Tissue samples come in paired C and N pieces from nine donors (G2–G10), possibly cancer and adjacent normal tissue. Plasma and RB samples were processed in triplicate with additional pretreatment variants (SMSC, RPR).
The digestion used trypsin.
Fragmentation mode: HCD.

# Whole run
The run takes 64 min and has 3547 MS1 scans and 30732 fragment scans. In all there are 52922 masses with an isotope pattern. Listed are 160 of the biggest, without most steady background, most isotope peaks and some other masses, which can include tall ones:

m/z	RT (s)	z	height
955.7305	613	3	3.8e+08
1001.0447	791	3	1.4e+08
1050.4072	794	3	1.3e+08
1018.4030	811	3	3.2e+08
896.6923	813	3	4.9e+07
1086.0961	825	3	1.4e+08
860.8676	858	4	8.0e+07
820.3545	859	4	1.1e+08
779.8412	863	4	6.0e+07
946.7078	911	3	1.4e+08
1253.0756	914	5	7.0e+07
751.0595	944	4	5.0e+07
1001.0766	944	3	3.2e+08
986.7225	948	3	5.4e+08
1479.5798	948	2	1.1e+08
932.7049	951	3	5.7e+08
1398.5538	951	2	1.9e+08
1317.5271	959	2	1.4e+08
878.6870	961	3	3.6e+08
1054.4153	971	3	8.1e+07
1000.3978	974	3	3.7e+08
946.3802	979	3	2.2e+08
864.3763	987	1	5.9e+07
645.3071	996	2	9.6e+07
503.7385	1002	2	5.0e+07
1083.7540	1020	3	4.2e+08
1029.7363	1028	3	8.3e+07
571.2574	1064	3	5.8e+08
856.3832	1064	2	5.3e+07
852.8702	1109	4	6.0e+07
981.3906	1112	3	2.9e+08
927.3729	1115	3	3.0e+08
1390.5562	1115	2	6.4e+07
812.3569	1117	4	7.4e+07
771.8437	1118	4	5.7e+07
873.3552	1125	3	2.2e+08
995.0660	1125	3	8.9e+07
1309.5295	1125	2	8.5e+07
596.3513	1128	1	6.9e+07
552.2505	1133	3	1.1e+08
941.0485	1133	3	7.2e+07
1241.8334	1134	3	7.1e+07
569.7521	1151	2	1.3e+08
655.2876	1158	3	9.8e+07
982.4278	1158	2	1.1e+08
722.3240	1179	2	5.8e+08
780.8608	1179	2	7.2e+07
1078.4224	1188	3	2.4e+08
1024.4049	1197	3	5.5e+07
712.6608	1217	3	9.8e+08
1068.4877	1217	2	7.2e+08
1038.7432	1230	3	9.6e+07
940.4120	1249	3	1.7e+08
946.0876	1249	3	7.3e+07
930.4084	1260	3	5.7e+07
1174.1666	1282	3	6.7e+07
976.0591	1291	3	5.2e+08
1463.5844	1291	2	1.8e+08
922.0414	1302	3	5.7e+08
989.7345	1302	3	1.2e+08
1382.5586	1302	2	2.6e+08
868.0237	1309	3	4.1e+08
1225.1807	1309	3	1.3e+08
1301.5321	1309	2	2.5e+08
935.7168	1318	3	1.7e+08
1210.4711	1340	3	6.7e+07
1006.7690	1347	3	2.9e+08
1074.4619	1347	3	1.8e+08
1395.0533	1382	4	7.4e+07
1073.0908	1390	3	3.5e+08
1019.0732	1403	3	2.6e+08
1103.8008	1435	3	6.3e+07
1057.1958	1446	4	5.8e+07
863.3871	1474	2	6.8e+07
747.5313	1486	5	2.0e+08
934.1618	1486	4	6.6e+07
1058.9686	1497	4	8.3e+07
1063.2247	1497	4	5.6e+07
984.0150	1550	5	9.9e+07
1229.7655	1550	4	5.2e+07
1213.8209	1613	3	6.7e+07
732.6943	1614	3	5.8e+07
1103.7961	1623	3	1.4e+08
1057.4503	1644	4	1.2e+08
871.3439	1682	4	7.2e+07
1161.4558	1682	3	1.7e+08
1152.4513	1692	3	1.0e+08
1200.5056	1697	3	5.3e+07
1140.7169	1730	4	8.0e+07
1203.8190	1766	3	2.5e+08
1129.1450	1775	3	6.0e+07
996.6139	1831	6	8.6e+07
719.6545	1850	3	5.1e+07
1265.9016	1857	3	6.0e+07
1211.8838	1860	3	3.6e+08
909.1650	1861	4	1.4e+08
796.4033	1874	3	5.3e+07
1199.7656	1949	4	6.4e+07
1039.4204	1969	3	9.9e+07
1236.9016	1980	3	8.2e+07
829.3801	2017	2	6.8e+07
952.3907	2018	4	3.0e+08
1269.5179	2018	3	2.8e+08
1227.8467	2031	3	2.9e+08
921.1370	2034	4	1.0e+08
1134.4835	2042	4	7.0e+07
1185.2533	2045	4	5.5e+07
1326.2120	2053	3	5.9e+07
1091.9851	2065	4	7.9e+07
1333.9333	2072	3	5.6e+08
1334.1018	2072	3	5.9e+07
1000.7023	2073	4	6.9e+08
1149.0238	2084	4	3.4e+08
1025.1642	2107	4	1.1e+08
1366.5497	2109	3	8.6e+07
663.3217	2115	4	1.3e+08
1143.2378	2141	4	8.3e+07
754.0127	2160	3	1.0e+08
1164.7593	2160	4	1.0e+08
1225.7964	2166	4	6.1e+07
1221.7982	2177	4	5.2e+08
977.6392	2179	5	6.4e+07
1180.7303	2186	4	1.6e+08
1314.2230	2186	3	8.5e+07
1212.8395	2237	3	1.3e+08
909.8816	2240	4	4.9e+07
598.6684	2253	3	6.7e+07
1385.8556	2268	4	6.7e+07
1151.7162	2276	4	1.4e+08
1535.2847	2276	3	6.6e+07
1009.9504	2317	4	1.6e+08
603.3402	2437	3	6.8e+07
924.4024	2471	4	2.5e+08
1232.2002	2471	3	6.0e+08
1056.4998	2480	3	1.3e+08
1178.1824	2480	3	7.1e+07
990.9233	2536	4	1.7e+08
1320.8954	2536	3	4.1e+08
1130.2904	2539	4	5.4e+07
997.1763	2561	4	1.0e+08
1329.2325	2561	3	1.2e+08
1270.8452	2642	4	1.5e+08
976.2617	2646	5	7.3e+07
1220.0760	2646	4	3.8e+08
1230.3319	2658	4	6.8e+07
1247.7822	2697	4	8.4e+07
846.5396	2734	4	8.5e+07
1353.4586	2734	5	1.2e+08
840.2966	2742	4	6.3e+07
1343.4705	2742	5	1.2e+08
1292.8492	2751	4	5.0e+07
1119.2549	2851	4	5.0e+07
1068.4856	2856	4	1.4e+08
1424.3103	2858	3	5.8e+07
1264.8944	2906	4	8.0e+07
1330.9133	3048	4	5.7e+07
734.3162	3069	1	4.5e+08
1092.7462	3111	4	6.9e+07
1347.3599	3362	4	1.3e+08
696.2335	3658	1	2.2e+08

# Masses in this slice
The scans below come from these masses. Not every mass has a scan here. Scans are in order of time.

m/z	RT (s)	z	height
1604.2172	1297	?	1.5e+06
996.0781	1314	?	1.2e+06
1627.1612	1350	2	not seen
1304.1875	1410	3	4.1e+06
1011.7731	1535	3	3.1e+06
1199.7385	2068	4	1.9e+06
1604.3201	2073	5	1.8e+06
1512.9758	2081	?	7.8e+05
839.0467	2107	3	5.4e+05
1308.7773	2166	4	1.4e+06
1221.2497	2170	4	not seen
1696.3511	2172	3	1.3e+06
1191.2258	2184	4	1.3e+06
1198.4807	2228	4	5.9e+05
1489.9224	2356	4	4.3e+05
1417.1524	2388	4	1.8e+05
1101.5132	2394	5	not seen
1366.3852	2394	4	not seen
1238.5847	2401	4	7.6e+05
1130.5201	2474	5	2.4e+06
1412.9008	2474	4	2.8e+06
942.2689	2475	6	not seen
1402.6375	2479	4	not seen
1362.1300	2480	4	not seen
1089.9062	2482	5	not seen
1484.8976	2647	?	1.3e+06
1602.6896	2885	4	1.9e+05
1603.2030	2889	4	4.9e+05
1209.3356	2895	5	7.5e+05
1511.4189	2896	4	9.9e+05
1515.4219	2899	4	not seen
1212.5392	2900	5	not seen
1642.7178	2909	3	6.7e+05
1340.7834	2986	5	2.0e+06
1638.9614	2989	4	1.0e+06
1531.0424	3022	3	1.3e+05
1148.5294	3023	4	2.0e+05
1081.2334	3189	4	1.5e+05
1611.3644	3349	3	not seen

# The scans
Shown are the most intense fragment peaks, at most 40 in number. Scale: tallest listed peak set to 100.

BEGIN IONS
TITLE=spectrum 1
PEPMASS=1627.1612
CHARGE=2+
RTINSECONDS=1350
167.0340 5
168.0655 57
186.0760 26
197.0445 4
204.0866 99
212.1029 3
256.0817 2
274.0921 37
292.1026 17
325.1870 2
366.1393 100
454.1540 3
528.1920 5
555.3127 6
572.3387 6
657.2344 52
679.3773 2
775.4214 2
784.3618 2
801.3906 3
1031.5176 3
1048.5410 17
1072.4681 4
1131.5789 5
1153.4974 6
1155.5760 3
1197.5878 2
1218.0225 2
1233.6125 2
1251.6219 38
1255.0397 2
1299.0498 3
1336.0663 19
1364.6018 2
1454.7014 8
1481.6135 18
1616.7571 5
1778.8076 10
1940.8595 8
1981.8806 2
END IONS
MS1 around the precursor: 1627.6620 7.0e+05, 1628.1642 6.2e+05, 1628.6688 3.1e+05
Ions assigned: 572.3387 (y5); 801.3906 (b8); 555.3127 (y5-NH3); 784.3618 (b8-NH3); 168.0655 (HexNAc-2H2O oxonium); 186.0760 (HexNAc-H2O oxonium); 204.0866 (HexNAc oxonium); 274.0921 (NeuAc-H2O oxonium); 292.1026 (NeuAc oxonium); 366.1393 (HexHexNAc oxonium); 528.1920 (Hex2HexNAc oxonium); 657.2344 (HexHexNAcNeuAc oxonium); 1048.5410 (Y0); 1251.6219 (Y1); 1454.7014 (Y2); 1616.7571 (Y3); 1778.8076 (Y4); 1940.8595 (Y5); 212.1029 (internal NP); 325.1870 (internal PNL)
Possible sequences:
1) AFGSNPN(+2204.77)LTK (confidence 90%)

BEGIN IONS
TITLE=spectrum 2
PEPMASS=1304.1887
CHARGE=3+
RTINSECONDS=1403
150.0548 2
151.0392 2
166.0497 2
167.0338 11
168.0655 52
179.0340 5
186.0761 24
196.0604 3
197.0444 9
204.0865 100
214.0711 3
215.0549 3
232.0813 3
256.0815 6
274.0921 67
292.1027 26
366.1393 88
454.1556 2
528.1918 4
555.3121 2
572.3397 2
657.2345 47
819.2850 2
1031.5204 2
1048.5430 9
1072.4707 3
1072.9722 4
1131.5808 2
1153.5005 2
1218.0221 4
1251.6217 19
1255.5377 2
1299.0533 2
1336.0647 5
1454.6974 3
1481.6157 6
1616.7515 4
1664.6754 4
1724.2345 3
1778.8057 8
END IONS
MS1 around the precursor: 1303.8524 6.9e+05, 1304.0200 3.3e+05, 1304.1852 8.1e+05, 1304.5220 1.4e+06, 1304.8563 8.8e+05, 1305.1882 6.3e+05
Ions assigned: no ion series assigned
Possible sequences: not identified

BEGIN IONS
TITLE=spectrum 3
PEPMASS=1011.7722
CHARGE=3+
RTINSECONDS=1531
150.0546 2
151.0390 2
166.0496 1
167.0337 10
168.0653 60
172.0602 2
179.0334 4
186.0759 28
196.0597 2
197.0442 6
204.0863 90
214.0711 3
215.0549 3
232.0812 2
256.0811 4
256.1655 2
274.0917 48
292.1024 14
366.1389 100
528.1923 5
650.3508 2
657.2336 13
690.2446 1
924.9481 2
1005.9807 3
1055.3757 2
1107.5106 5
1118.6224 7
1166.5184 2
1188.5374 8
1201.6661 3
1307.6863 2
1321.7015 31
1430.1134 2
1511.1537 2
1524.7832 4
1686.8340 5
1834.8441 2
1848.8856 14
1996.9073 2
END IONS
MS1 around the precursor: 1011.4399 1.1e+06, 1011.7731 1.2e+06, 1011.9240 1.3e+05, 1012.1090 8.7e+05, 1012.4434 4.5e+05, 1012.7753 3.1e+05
Ions assigned: 650.3508 (y6); 256.1655 (b3 +GVV); 168.0653 (HexNAc-2H2O oxonium); 186.0759 (HexNAc-H2O oxonium); 204.0863 (HexNAc oxonium); 274.0917 (NeuAc-H2O oxonium); 292.1024 (NeuAc oxonium); 366.1389 (HexHexNAc oxonium); 528.1923 (Hex2HexNAc oxonium); 657.2336 (HexHexNAcNeuAc oxonium); 924.9481 (Y4++); 1005.9807 (Y5++); 1118.6224 (Y0); 1321.7015 (Y1); 1524.7832 (Y2); 1686.8340 (Y3); 1848.8856 (Y4)
Possible sequences:
1) GVVVN(+1913.68)SSVMVK via the M+1 peak (confidence 90%)

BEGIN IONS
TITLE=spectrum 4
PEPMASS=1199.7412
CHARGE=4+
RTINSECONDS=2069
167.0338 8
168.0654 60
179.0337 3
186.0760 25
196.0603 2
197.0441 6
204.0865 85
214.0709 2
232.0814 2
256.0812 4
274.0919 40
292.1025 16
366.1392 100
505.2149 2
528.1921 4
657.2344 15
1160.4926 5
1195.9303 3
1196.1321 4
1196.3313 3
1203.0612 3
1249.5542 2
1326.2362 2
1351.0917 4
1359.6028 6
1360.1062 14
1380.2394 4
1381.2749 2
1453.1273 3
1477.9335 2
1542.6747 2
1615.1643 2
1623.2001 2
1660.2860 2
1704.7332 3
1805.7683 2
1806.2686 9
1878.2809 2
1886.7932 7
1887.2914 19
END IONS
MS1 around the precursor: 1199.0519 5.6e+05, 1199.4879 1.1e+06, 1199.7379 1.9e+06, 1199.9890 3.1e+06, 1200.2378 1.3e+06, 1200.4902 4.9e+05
Ions assigned: no ion series assigned
Possible sequences: none found

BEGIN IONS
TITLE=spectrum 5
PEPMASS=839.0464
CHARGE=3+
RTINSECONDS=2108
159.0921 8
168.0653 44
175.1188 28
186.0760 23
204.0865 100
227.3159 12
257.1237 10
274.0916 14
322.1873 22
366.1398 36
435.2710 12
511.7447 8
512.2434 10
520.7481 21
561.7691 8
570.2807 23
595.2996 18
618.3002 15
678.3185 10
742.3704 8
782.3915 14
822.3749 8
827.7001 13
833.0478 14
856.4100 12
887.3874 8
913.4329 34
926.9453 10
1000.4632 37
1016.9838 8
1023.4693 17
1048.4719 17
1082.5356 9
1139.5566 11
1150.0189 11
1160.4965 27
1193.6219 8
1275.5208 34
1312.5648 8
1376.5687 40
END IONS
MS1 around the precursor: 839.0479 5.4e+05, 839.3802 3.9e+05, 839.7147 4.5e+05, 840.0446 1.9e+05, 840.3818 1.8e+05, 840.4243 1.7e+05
Ions assigned: 175.1188 (y1 +R); 322.1873 (y2 +F); 435.2710 (y3 +L); 595.2996 (y4 +C(+57.02)); 742.3704 (y5 +F); 856.4100 (y6 +N); 913.4329 (y7 +G); 1000.4632 (y8 +S); 1160.4965 (y9 +C(+57.02)); 1275.5208 (y10 +D); 1376.5687 (y11 +T); 257.1237 (b2 +QQ); 782.3915 (b6); 520.7481 (b9++ +GSN); 1139.5566 (b10 +V); 570.2807 (b10++); 678.3185 (b12++ +TD); 887.3874 (b16++); 618.3002 (b5-NH3); 1023.4693 (b9-NH3); 511.7447 (b9-H2O++); 561.7691 (b10-NH3++); 833.0478 (prec-H2O+++); 512.2434 (b9-H2O++ isotope)
Possible sequences:
1) QQQHLFGSNVTDC(+57.02)SGNFC(+57.02)LFR (confidence 99%)

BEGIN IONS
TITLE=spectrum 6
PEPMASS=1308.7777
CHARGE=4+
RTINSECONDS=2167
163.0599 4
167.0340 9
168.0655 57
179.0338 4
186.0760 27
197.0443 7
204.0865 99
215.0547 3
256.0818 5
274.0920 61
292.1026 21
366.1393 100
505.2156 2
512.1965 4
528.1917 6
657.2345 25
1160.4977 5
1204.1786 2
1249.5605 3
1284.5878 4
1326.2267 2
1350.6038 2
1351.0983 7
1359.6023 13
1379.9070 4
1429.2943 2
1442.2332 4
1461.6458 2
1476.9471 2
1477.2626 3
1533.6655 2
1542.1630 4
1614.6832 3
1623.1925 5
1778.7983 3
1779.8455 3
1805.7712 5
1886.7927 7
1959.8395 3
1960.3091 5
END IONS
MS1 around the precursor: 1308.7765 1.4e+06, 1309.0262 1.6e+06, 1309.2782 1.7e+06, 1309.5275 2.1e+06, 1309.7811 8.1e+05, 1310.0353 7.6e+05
Ions assigned: no ion series assigned
Possible sequences: unidentified

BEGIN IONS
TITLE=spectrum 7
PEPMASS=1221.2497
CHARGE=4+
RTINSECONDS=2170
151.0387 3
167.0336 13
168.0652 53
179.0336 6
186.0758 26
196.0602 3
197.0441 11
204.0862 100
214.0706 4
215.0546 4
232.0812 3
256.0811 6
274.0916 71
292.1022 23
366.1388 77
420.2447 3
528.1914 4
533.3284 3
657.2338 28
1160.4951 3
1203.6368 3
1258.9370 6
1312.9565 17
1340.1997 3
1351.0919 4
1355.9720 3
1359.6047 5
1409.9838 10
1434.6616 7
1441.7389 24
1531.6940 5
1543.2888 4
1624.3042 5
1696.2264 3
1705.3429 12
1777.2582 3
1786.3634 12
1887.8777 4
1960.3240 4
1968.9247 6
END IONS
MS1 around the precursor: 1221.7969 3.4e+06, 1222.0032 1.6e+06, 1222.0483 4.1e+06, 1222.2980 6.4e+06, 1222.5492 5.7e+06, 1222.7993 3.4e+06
Ions assigned: no ion series assigned
Possible sequences: unknown

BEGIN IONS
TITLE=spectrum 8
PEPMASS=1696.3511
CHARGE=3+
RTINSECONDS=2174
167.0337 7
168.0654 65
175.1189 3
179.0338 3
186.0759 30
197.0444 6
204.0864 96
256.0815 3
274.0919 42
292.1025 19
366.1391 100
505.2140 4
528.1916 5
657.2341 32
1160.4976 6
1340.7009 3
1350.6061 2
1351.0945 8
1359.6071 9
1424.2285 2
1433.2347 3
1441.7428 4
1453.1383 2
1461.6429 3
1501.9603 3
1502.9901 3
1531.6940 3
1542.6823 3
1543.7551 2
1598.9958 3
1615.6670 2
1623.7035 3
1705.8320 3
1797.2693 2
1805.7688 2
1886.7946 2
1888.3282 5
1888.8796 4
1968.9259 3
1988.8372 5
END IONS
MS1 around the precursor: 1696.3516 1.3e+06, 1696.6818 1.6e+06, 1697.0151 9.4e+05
Ions assigned: no ion series assigned
Possible sequences: unassigned

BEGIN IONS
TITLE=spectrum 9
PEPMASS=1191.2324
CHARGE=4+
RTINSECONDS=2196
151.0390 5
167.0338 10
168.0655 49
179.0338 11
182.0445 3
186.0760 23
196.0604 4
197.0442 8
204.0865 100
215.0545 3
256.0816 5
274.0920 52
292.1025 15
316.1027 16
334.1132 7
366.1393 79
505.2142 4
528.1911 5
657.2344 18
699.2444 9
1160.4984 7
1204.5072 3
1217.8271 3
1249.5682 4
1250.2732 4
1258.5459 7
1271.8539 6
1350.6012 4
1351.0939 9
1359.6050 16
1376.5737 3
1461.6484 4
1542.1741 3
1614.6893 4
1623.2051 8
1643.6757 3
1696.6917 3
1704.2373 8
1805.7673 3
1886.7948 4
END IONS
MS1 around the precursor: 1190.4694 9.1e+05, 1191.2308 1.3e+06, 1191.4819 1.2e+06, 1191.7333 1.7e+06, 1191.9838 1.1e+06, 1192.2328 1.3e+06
Ions assigned: no ion series assigned
Possible sequences: no peptide assigned

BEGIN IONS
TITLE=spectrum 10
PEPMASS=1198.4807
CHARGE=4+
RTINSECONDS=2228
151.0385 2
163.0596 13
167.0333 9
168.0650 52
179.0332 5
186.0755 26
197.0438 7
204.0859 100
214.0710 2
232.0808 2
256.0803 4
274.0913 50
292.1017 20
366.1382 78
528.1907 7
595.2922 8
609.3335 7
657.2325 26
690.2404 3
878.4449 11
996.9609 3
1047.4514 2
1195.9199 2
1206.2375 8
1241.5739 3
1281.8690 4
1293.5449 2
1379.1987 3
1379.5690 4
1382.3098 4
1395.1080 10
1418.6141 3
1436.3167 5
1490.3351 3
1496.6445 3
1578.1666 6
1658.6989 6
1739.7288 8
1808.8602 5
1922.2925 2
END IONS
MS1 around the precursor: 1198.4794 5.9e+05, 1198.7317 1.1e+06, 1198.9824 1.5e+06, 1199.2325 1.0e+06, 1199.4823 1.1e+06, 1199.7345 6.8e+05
Ions assigned: no ion series assigned
Possible sequences: not identified

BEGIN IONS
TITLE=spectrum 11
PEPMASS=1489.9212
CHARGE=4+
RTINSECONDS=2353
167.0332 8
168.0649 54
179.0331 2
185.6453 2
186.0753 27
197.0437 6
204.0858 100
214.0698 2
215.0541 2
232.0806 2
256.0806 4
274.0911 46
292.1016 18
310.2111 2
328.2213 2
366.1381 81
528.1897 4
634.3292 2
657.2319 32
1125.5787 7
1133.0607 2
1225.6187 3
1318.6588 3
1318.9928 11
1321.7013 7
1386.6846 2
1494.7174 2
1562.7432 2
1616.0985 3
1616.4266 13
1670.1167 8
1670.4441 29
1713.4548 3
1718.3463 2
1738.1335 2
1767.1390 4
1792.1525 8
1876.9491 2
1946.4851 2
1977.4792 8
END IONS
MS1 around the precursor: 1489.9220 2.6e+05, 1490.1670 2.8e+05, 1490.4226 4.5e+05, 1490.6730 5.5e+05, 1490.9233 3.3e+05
Ions assigned: no ion series assigned
Possible sequences: no reliable match

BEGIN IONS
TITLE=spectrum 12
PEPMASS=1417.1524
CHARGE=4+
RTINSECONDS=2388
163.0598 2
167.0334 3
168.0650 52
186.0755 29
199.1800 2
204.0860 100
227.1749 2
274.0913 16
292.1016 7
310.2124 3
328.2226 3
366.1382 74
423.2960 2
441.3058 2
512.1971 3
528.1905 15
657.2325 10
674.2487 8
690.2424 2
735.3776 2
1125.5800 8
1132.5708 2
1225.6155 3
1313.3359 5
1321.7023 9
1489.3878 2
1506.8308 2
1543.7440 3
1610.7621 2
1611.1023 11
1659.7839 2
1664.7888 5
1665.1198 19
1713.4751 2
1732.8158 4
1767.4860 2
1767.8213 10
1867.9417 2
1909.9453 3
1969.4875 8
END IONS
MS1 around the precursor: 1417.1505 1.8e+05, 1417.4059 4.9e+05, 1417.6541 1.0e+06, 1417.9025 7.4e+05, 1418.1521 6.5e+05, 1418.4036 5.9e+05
Ions assigned: 735.3776 (y6); 1125.5800 (y10); 1321.7023 (y12 +PV); 1506.8308 (y14 +GK); 1132.5708 (y20++); 1225.6155 (y22++ +SV); 227.1749 (b2 +II); 328.2226 (b3 +T); 441.3058 (b4 +I); 310.2124 (b3-H2O); 423.2960 (b4-H2O); 199.1800 (a2); 168.0650 (HexNAc-2H2O oxonium); 186.0755 (HexNAc-H2O oxonium); 204.0860 (HexNAc oxonium); 366.1382 (HexHexNAc oxonium); 512.1971 (HexHexNAcFuc oxonium); 528.1905 (Hex2HexNAc oxonium); 1313.3359 (Y1+++); 1867.9417 (Y0++); 1969.4875 (Y1++)
Possible sequences:
1) IITILEEEMNVSVC(+57.02)GLYTYGKPVPGHVTVSIC(+57.02)R with an N-glycan of about 1931 Da, composition not settled (confidence 90%)

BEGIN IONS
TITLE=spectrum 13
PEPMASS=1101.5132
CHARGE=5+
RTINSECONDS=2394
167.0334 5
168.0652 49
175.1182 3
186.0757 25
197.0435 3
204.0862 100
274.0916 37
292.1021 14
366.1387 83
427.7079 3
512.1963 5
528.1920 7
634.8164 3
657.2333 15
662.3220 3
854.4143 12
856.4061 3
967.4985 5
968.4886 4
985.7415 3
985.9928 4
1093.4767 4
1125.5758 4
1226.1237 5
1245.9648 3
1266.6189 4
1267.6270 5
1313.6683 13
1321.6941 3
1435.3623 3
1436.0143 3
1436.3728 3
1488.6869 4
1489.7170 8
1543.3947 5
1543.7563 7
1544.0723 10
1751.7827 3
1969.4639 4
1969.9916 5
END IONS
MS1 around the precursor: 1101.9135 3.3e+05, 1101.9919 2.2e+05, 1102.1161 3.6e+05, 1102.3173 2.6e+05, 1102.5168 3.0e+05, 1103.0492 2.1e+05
Ions assigned: no ion series assigned
Possible sequences: no reliable match

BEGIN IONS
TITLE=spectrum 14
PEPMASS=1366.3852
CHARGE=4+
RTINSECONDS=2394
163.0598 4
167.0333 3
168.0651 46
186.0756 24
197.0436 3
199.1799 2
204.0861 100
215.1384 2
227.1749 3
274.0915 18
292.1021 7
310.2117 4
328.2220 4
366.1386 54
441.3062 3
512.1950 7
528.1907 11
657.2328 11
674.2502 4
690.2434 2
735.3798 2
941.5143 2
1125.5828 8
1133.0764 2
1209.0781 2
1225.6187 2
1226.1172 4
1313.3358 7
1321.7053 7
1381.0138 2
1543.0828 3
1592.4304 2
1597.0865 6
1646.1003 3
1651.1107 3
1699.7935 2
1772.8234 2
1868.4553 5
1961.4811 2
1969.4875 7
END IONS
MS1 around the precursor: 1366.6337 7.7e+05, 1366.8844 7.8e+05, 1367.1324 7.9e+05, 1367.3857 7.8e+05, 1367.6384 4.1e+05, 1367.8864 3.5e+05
Ions assigned: 735.3798 (y6); 1125.5828 (y10); 1321.7053 (y12 +PV); 1225.6187 (y22++); 227.1749 (b2 +II); 328.2220 (b3 +T); 441.3062 (b4 +I); 941.5143 (b8); 310.2117 (b3-H2O); 199.1799 (a2); 168.0651 (HexNAc-2H2O oxonium); 186.0756 (HexNAc-H2O oxonium); 204.0861 (HexNAc oxonium); 366.1386 (HexHexNAc oxonium); 512.1950 (HexHexNAcFuc oxonium); 528.1907 (Hex2HexNAc oxonium); 1313.3358 (Y1+++); 1381.0138 (Y2+++); 1543.0828 (Y5+++); 1969.4875 (Y1++); 215.1384 (internal IT); 1226.1172 (y22++ isotope)
Possible sequences:
1) IITILEEEMNVSVC(+57.02)GLYTYGKPVPGHVTVSIC(+57.02)R carrying about 1728 Da of N-glycan of unsettled composition (confidence 90%)

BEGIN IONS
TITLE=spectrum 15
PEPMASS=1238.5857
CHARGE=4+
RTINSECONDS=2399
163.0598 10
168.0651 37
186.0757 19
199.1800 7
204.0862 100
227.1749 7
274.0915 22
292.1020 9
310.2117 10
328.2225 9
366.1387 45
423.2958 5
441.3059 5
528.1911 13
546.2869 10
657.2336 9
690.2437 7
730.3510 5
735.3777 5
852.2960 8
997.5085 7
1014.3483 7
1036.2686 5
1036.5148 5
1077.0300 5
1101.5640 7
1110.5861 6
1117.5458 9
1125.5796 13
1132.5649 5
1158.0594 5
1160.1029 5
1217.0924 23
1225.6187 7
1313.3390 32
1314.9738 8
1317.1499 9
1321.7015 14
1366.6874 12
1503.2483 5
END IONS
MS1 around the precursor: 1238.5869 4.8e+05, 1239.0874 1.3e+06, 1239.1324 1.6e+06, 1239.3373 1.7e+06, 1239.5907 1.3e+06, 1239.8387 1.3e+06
Ions assigned: no ion series assigned
Possible sequences: unknown

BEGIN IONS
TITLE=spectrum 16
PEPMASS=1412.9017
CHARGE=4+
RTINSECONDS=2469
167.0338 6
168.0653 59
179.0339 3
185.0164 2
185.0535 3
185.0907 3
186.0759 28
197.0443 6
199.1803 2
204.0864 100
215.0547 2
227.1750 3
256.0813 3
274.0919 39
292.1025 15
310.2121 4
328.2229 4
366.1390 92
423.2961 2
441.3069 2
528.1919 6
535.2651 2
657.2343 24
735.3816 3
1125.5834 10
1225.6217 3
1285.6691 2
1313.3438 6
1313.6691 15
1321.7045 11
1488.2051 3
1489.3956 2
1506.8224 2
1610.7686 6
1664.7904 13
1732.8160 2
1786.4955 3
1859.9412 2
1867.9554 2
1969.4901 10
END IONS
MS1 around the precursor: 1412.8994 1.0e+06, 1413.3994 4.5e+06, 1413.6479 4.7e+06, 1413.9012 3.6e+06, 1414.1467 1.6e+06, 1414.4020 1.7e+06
Ions assigned: 535.2651 (y4); 735.3816 (y6 +TV); 1125.5834 (y10); 1321.7045 (y12 +PV); 1506.8224 (y14 +GK); 1225.6217 (y22++); 227.1750 (b2 +II); 328.2229 (b3 +T); 441.3069 (b4 +I); 1285.6691 (b11); 310.2121 (b3-H2O); 423.2961 (b4-H2O); 199.1803 (a2); 168.0653 (HexNAc-2H2O oxonium); 186.0759 (HexNAc-H2O oxonium); 204.0864 (HexNAc oxonium); 274.0919 (NeuAc-H2O oxonium); 292.1025 (NeuAc oxonium); 366.1390 (HexHexNAc oxonium); 528.1919 (Hex2HexNAc oxonium); 657.2343 (HexHexNAcNeuAc oxonium); 1867.9554 (Y0++); 1969.4901 (Y1++)
Possible sequences:
1) IITILEEEMN(+1913.68)VSVC(+57.02)GLYTYGKPVPGHVTVSIC(+57.02)R (confidence 90%)

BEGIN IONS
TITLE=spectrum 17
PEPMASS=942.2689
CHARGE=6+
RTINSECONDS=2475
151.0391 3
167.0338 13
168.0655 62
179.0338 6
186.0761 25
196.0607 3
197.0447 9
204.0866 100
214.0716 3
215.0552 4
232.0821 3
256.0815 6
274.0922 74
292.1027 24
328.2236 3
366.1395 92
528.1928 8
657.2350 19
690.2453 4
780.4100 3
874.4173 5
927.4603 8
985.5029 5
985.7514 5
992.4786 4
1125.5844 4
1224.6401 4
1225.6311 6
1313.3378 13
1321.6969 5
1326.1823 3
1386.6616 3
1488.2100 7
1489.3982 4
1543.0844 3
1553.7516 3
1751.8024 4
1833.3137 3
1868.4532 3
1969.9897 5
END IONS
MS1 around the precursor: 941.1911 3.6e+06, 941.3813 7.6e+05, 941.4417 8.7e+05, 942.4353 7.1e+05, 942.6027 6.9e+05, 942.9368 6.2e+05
Ions assigned: no ion series assigned
Possible sequences: no reliable match

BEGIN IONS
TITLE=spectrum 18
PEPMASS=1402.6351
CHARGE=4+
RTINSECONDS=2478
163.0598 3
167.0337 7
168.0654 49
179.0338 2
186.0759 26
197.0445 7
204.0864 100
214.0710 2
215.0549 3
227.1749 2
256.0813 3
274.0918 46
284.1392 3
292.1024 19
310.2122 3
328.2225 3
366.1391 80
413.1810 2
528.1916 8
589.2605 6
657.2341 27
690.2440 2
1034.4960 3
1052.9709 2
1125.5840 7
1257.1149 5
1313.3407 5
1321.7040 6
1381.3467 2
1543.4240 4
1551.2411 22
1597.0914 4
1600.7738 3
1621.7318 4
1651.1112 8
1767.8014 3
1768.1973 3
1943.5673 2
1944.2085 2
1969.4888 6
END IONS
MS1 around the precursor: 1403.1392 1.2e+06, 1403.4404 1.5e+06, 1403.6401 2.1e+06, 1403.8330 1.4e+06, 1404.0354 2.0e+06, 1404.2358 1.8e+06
Ions assigned: no ion series assigned
Possible sequences: no peptide assigned

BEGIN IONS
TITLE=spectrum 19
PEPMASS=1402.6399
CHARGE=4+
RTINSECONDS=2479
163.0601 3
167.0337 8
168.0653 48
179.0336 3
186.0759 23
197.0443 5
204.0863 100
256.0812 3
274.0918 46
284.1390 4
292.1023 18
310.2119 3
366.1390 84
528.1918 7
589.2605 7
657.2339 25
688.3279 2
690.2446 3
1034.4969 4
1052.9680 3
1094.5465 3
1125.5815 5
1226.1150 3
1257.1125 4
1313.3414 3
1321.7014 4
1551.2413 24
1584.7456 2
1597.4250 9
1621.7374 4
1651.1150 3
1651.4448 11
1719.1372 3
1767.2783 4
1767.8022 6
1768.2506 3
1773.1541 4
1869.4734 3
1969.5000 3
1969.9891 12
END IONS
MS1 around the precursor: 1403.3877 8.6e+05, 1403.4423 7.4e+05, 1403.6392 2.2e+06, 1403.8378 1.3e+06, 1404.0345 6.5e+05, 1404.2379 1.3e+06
Ions assigned: no ion series assigned
Possible sequences: unknown

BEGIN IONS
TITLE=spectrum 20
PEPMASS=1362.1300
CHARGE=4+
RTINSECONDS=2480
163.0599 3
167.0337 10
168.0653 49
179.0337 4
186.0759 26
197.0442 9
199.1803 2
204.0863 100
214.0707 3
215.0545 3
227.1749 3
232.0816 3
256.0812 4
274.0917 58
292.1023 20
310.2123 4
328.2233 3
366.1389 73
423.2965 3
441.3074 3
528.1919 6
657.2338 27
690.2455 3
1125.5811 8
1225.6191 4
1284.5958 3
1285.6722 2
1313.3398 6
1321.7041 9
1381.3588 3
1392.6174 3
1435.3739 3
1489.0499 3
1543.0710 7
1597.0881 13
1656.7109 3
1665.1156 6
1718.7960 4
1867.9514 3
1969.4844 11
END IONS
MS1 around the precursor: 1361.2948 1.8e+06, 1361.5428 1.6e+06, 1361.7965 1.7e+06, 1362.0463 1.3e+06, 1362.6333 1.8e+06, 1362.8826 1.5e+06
Ions assigned: no ion series assigned
Possible sequences: unidentified

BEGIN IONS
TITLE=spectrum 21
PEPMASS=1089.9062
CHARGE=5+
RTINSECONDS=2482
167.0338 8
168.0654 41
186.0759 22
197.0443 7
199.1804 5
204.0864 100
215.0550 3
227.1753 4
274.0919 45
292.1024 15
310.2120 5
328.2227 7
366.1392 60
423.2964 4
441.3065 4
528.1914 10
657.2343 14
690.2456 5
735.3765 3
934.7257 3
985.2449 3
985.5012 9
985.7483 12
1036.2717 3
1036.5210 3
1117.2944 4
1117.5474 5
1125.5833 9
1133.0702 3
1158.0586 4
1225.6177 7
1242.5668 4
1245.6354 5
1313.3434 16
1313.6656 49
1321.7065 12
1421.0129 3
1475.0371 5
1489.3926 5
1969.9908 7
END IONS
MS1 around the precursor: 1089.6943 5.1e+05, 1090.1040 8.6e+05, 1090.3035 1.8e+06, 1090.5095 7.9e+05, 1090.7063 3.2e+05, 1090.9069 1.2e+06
Ions assigned: 735.3765 (y6); 1125.5833 (y10); 1321.7065 (y12 +PV); 1225.6177 (y22++); 227.1753 (b2 +II); 328.2227 (b3 +T); 441.3065 (b4 +I); 310.2120 (b3-H2O); 423.2964 (b4-H2O); 199.1804 (a2); 168.0654 (HexNAc-2H2O oxonium); 186.0759 (HexNAc-H2O oxonium); 204.0864 (HexNAc oxonium); 274.0919 (NeuAc-H2O oxonium); 292.1024 (NeuAc oxonium); 366.1392 (HexHexNAc oxonium); 528.1914 (Hex2HexNAc oxonium); 657.2343 (HexHexNAcNeuAc oxonium); 985.2449 (Y1++++); 1245.6354 (Y0+++); 985.5012 (Y1++++ isotope); 985.7483 (Y1++++ 2nd isotope)
Possible sequences:
1) IITILEEEMN(+1710.60)VSVC(+57.02)GLYTYGKPVPGHVTVSIC(+57.02)R (confidence 90%)

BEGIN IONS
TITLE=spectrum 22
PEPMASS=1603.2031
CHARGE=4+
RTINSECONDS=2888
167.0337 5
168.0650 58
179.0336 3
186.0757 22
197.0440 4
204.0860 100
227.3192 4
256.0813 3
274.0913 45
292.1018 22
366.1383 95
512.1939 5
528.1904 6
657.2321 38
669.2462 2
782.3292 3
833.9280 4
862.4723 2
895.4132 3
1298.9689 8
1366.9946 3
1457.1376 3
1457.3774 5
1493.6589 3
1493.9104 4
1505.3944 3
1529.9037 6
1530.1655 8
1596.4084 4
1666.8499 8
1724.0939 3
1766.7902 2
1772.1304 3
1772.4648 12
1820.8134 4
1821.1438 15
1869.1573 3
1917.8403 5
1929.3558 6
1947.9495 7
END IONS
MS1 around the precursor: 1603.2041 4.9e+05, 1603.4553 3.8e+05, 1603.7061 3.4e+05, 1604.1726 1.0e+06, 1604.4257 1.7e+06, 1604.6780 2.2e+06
Ions assigned: no ion series assigned
Possible sequences: unidentified

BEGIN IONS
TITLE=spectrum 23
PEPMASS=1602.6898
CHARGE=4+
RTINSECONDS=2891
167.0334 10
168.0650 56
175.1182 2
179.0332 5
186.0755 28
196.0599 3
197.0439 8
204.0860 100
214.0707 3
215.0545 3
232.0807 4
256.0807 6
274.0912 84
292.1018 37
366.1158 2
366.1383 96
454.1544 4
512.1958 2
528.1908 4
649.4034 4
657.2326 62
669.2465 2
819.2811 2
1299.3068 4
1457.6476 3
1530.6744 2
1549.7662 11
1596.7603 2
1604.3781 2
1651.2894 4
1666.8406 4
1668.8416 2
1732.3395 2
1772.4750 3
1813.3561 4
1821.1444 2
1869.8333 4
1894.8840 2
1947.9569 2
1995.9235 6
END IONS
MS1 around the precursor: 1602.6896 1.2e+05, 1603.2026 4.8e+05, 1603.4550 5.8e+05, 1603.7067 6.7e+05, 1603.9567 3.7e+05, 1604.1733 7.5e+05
Ions assigned: no ion series assigned
Possible sequences: no confident match

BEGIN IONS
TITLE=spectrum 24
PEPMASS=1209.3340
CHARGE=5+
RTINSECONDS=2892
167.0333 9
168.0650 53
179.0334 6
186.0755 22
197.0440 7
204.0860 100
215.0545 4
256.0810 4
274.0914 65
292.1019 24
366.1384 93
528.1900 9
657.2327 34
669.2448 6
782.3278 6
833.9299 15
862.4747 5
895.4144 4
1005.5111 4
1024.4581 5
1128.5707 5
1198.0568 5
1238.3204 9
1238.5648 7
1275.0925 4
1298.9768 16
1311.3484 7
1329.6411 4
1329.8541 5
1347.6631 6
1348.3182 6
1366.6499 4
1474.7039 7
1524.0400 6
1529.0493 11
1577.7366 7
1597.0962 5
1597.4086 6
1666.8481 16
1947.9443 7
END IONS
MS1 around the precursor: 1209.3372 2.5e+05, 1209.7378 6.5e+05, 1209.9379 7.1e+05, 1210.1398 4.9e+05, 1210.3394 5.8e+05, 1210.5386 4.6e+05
Ions assigned: 862.4747 (y7); 1128.5707 (y9 +HE); 1666.8481 (y14); 833.9299 (y14++); 1005.5111 (y17++ +TEI); 669.2448 (b6); 782.3278 (b7 +I); 895.4144 (b8 +L); 1024.4581 (b9 +E); 168.0650 (HexNAc-2H2O oxonium); 186.0755 (HexNAc-H2O oxonium); 204.0860 (HexNAc oxonium); 274.0914 (NeuAc-H2O oxonium); 292.1019 (NeuAc oxonium); 366.1384 (HexHexNAc oxonium); 528.1900 (Hex2HexNAc oxonium); 657.2327 (HexHexNAcNeuAc oxonium); 1298.9768 (Y1+++); 1347.6631 (Y1+Fuc+++); 1366.6499 (Y2+++); 1474.7039 (Y4+++); 1947.9443 (Y1++)
Possible sequences:
1) ADTHDEILEGLNFN(+2350.83)LTEIPEAQIHEGFQELLR (confidence 90%)

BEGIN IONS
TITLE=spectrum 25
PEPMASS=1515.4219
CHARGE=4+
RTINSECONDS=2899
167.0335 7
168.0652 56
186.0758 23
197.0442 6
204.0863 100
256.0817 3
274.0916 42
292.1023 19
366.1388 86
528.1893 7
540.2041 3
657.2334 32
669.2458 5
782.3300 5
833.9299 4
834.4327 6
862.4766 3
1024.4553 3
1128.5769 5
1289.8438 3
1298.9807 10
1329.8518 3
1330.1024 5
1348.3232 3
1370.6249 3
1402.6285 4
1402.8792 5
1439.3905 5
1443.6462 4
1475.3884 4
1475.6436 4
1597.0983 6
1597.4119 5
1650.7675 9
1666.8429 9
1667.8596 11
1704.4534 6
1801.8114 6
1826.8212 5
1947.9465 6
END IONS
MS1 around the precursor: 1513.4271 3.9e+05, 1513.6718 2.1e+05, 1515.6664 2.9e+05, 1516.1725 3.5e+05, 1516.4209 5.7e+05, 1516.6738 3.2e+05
Ions assigned: no ion series assigned
Possible sequences: no confident match

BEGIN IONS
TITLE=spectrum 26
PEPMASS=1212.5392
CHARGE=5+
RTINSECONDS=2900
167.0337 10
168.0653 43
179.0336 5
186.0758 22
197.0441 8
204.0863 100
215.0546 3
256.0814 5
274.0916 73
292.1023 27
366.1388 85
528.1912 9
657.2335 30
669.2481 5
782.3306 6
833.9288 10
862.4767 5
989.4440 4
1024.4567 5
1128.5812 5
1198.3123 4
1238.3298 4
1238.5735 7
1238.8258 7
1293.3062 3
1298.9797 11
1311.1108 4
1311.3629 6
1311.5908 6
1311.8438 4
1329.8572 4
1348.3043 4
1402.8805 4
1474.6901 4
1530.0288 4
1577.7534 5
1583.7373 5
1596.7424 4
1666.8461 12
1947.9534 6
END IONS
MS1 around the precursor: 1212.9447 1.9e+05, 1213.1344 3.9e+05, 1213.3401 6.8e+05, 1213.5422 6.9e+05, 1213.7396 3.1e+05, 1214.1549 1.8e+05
Ions assigned: no ion series assigned
Possible sequences: no confident match

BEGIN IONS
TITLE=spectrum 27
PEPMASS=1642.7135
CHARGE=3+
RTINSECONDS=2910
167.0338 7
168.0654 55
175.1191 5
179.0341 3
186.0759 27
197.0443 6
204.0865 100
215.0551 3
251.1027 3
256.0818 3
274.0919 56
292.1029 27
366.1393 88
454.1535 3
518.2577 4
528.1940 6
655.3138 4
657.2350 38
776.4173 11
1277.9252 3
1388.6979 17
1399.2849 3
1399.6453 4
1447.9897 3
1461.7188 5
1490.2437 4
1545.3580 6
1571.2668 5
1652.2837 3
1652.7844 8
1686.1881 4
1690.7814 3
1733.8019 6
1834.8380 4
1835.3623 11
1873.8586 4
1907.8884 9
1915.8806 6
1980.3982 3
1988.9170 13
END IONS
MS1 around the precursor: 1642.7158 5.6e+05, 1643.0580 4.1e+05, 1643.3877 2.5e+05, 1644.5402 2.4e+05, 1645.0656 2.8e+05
Ions assigned: no ion series assigned
Possible sequences: no peptide assigned

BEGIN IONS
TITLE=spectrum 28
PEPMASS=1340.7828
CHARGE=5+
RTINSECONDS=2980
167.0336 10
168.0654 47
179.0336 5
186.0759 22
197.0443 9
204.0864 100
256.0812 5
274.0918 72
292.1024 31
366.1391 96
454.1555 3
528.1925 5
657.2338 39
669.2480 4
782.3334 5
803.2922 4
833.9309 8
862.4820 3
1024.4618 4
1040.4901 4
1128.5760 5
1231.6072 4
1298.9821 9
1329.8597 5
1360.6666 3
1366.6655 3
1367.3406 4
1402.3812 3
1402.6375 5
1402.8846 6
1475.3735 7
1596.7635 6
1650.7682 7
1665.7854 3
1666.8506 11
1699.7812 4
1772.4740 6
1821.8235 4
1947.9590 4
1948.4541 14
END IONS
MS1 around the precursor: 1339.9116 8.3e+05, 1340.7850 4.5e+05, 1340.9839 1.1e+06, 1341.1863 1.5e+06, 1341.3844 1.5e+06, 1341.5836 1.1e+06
Ions assigned: no ion series assigned
Possible sequences: unidentified

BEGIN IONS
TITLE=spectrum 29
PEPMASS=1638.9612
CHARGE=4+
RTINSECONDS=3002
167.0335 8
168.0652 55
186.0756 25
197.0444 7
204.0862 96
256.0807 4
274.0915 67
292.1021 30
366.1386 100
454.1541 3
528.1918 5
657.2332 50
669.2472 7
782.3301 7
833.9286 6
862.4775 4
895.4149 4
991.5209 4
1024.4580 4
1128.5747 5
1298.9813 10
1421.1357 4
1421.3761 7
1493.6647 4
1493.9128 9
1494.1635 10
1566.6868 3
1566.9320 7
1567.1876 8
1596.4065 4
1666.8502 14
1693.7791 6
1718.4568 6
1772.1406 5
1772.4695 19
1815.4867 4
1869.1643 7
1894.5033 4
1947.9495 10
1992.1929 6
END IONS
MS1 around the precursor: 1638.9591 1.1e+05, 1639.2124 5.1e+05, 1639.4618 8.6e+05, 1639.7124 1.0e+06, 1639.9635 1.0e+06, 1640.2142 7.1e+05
Ions assigned: no ion series assigned
Possible sequences: none found

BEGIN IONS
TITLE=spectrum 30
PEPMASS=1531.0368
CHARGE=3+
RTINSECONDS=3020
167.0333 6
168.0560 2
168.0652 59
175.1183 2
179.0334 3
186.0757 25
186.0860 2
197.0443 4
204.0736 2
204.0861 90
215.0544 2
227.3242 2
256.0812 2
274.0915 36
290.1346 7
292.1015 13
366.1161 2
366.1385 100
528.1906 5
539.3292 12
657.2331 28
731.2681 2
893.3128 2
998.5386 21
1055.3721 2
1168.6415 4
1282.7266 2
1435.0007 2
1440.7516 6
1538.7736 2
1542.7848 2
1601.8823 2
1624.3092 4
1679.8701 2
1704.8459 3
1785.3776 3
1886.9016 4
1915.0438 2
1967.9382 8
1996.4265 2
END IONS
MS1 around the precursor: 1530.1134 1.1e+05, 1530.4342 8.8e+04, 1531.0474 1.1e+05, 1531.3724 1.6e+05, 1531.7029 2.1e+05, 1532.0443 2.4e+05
Ions assigned: 175.1183 (y1 +R); 539.3292 (y5); 998.5386 (y9); 1168.6415 (y11 +GI); 1915.0438 (y19); 1679.8701 (b17); 168.0652 (HexNAc-2H2O oxonium); 186.0757 (HexNAc-H2O oxonium); 204.0861 (HexNAc oxonium); 274.0915 (NeuAc-H2O oxonium); 292.1015 (NeuAc oxonium); 366.1385 (HexHexNAc oxonium); 528.1906 (Hex2HexNAc oxonium); 657.2331 (HexHexNAcNeuAc oxonium); 1440.7516 (Y1++); 1785.3776 (Y5++)
Possible sequences:
1) GMN(+1913.68)LTVFGGTVTAFLGIPYAQPPLGR (confidence 90%)

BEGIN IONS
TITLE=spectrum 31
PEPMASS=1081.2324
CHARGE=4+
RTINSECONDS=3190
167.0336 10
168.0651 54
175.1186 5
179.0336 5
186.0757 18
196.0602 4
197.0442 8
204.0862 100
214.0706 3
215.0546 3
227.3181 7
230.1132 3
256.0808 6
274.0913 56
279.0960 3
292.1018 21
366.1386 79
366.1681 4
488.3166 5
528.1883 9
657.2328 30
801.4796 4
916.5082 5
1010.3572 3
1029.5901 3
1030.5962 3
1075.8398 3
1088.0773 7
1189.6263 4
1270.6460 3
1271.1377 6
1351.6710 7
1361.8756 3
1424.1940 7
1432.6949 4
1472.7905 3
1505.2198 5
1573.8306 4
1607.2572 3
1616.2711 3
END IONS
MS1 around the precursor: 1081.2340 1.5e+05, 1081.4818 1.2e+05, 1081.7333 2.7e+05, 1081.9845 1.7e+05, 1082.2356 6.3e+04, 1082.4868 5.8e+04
Ions assigned: no ion series assigned
Possible sequences: none found

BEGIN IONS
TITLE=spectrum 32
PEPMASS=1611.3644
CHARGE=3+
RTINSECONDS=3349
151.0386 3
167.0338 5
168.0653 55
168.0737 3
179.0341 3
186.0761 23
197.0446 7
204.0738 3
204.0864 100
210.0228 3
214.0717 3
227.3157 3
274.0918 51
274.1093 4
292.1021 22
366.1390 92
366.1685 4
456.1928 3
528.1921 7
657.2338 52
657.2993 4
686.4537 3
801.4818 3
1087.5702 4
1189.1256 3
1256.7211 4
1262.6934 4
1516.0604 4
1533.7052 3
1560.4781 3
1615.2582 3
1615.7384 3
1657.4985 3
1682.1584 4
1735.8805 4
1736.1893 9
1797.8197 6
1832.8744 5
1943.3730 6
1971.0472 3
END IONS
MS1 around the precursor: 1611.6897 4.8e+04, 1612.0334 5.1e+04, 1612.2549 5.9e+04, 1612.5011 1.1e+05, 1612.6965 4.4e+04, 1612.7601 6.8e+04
Ions assigned: no ion series assigned
Possible sequences: no reliable match

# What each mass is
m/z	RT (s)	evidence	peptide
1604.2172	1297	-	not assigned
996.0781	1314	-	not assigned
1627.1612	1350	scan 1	AFGSNPN(+2204.77)LTK
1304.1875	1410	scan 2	not assigned
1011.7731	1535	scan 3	GVVVN(+1913.68)SSVMVK via the M+1 peak
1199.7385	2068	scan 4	not assigned
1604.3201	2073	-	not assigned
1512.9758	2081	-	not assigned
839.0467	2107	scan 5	QQQHLFGSNVTDC(+57.02)SGNFC(+57.02)LFR
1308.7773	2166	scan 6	not assigned
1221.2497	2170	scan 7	not assigned
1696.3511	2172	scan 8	not assigned
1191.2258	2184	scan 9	not assigned
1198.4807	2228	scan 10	not assigned
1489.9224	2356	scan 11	not assigned
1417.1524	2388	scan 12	IITILEEEMNVSVC(+57.02)GLYTYGKPVPGHVTVSIC(+57.02)R with an N-glycan of about 1931 Da, composition not settled
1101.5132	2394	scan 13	not assigned
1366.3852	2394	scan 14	IITILEEEMNVSVC(+57.02)GLYTYGKPVPGHVTVSIC(+57.02)R plus an N-glycan near 1728 Da; its composition is open
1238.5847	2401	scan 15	not assigned
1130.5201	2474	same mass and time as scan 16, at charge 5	IITILEEEMN(+1913.68)VSVC(+57.02)GLYTYGKPVPGHVTVSIC(+57.02)R
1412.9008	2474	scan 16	IITILEEEMN(+1913.68)VSVC(+57.02)GLYTYGKPVPGHVTVSIC(+57.02)R
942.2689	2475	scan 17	not assigned
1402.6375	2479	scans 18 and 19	not assigned
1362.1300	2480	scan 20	not assigned
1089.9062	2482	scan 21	IITILEEEMN(+1710.60)VSVC(+57.02)GLYTYGKPVPGHVTVSIC(+57.02)R
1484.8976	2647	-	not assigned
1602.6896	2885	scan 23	not assigned
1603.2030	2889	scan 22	not assigned
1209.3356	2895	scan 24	ADTHDEILEGLNFN(+2350.83)LTEIPEAQIHEGFQELLR
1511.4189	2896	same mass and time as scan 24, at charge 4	ADTHDEILEGLNFN(+2350.83)LTEIPEAQIHEGFQELLR
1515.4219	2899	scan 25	not assigned
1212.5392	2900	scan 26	not assigned
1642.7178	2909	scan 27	not assigned
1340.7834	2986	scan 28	not assigned
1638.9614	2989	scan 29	not assigned
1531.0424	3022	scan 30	GMN(+1913.68)LTVFGGTVTAFLGIPYAQPPLGR
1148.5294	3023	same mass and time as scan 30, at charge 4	GMN(+1913.68)LTVFGGTVTAFLGIPYAQPPLGR
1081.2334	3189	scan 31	not assigned
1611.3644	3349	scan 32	not assigned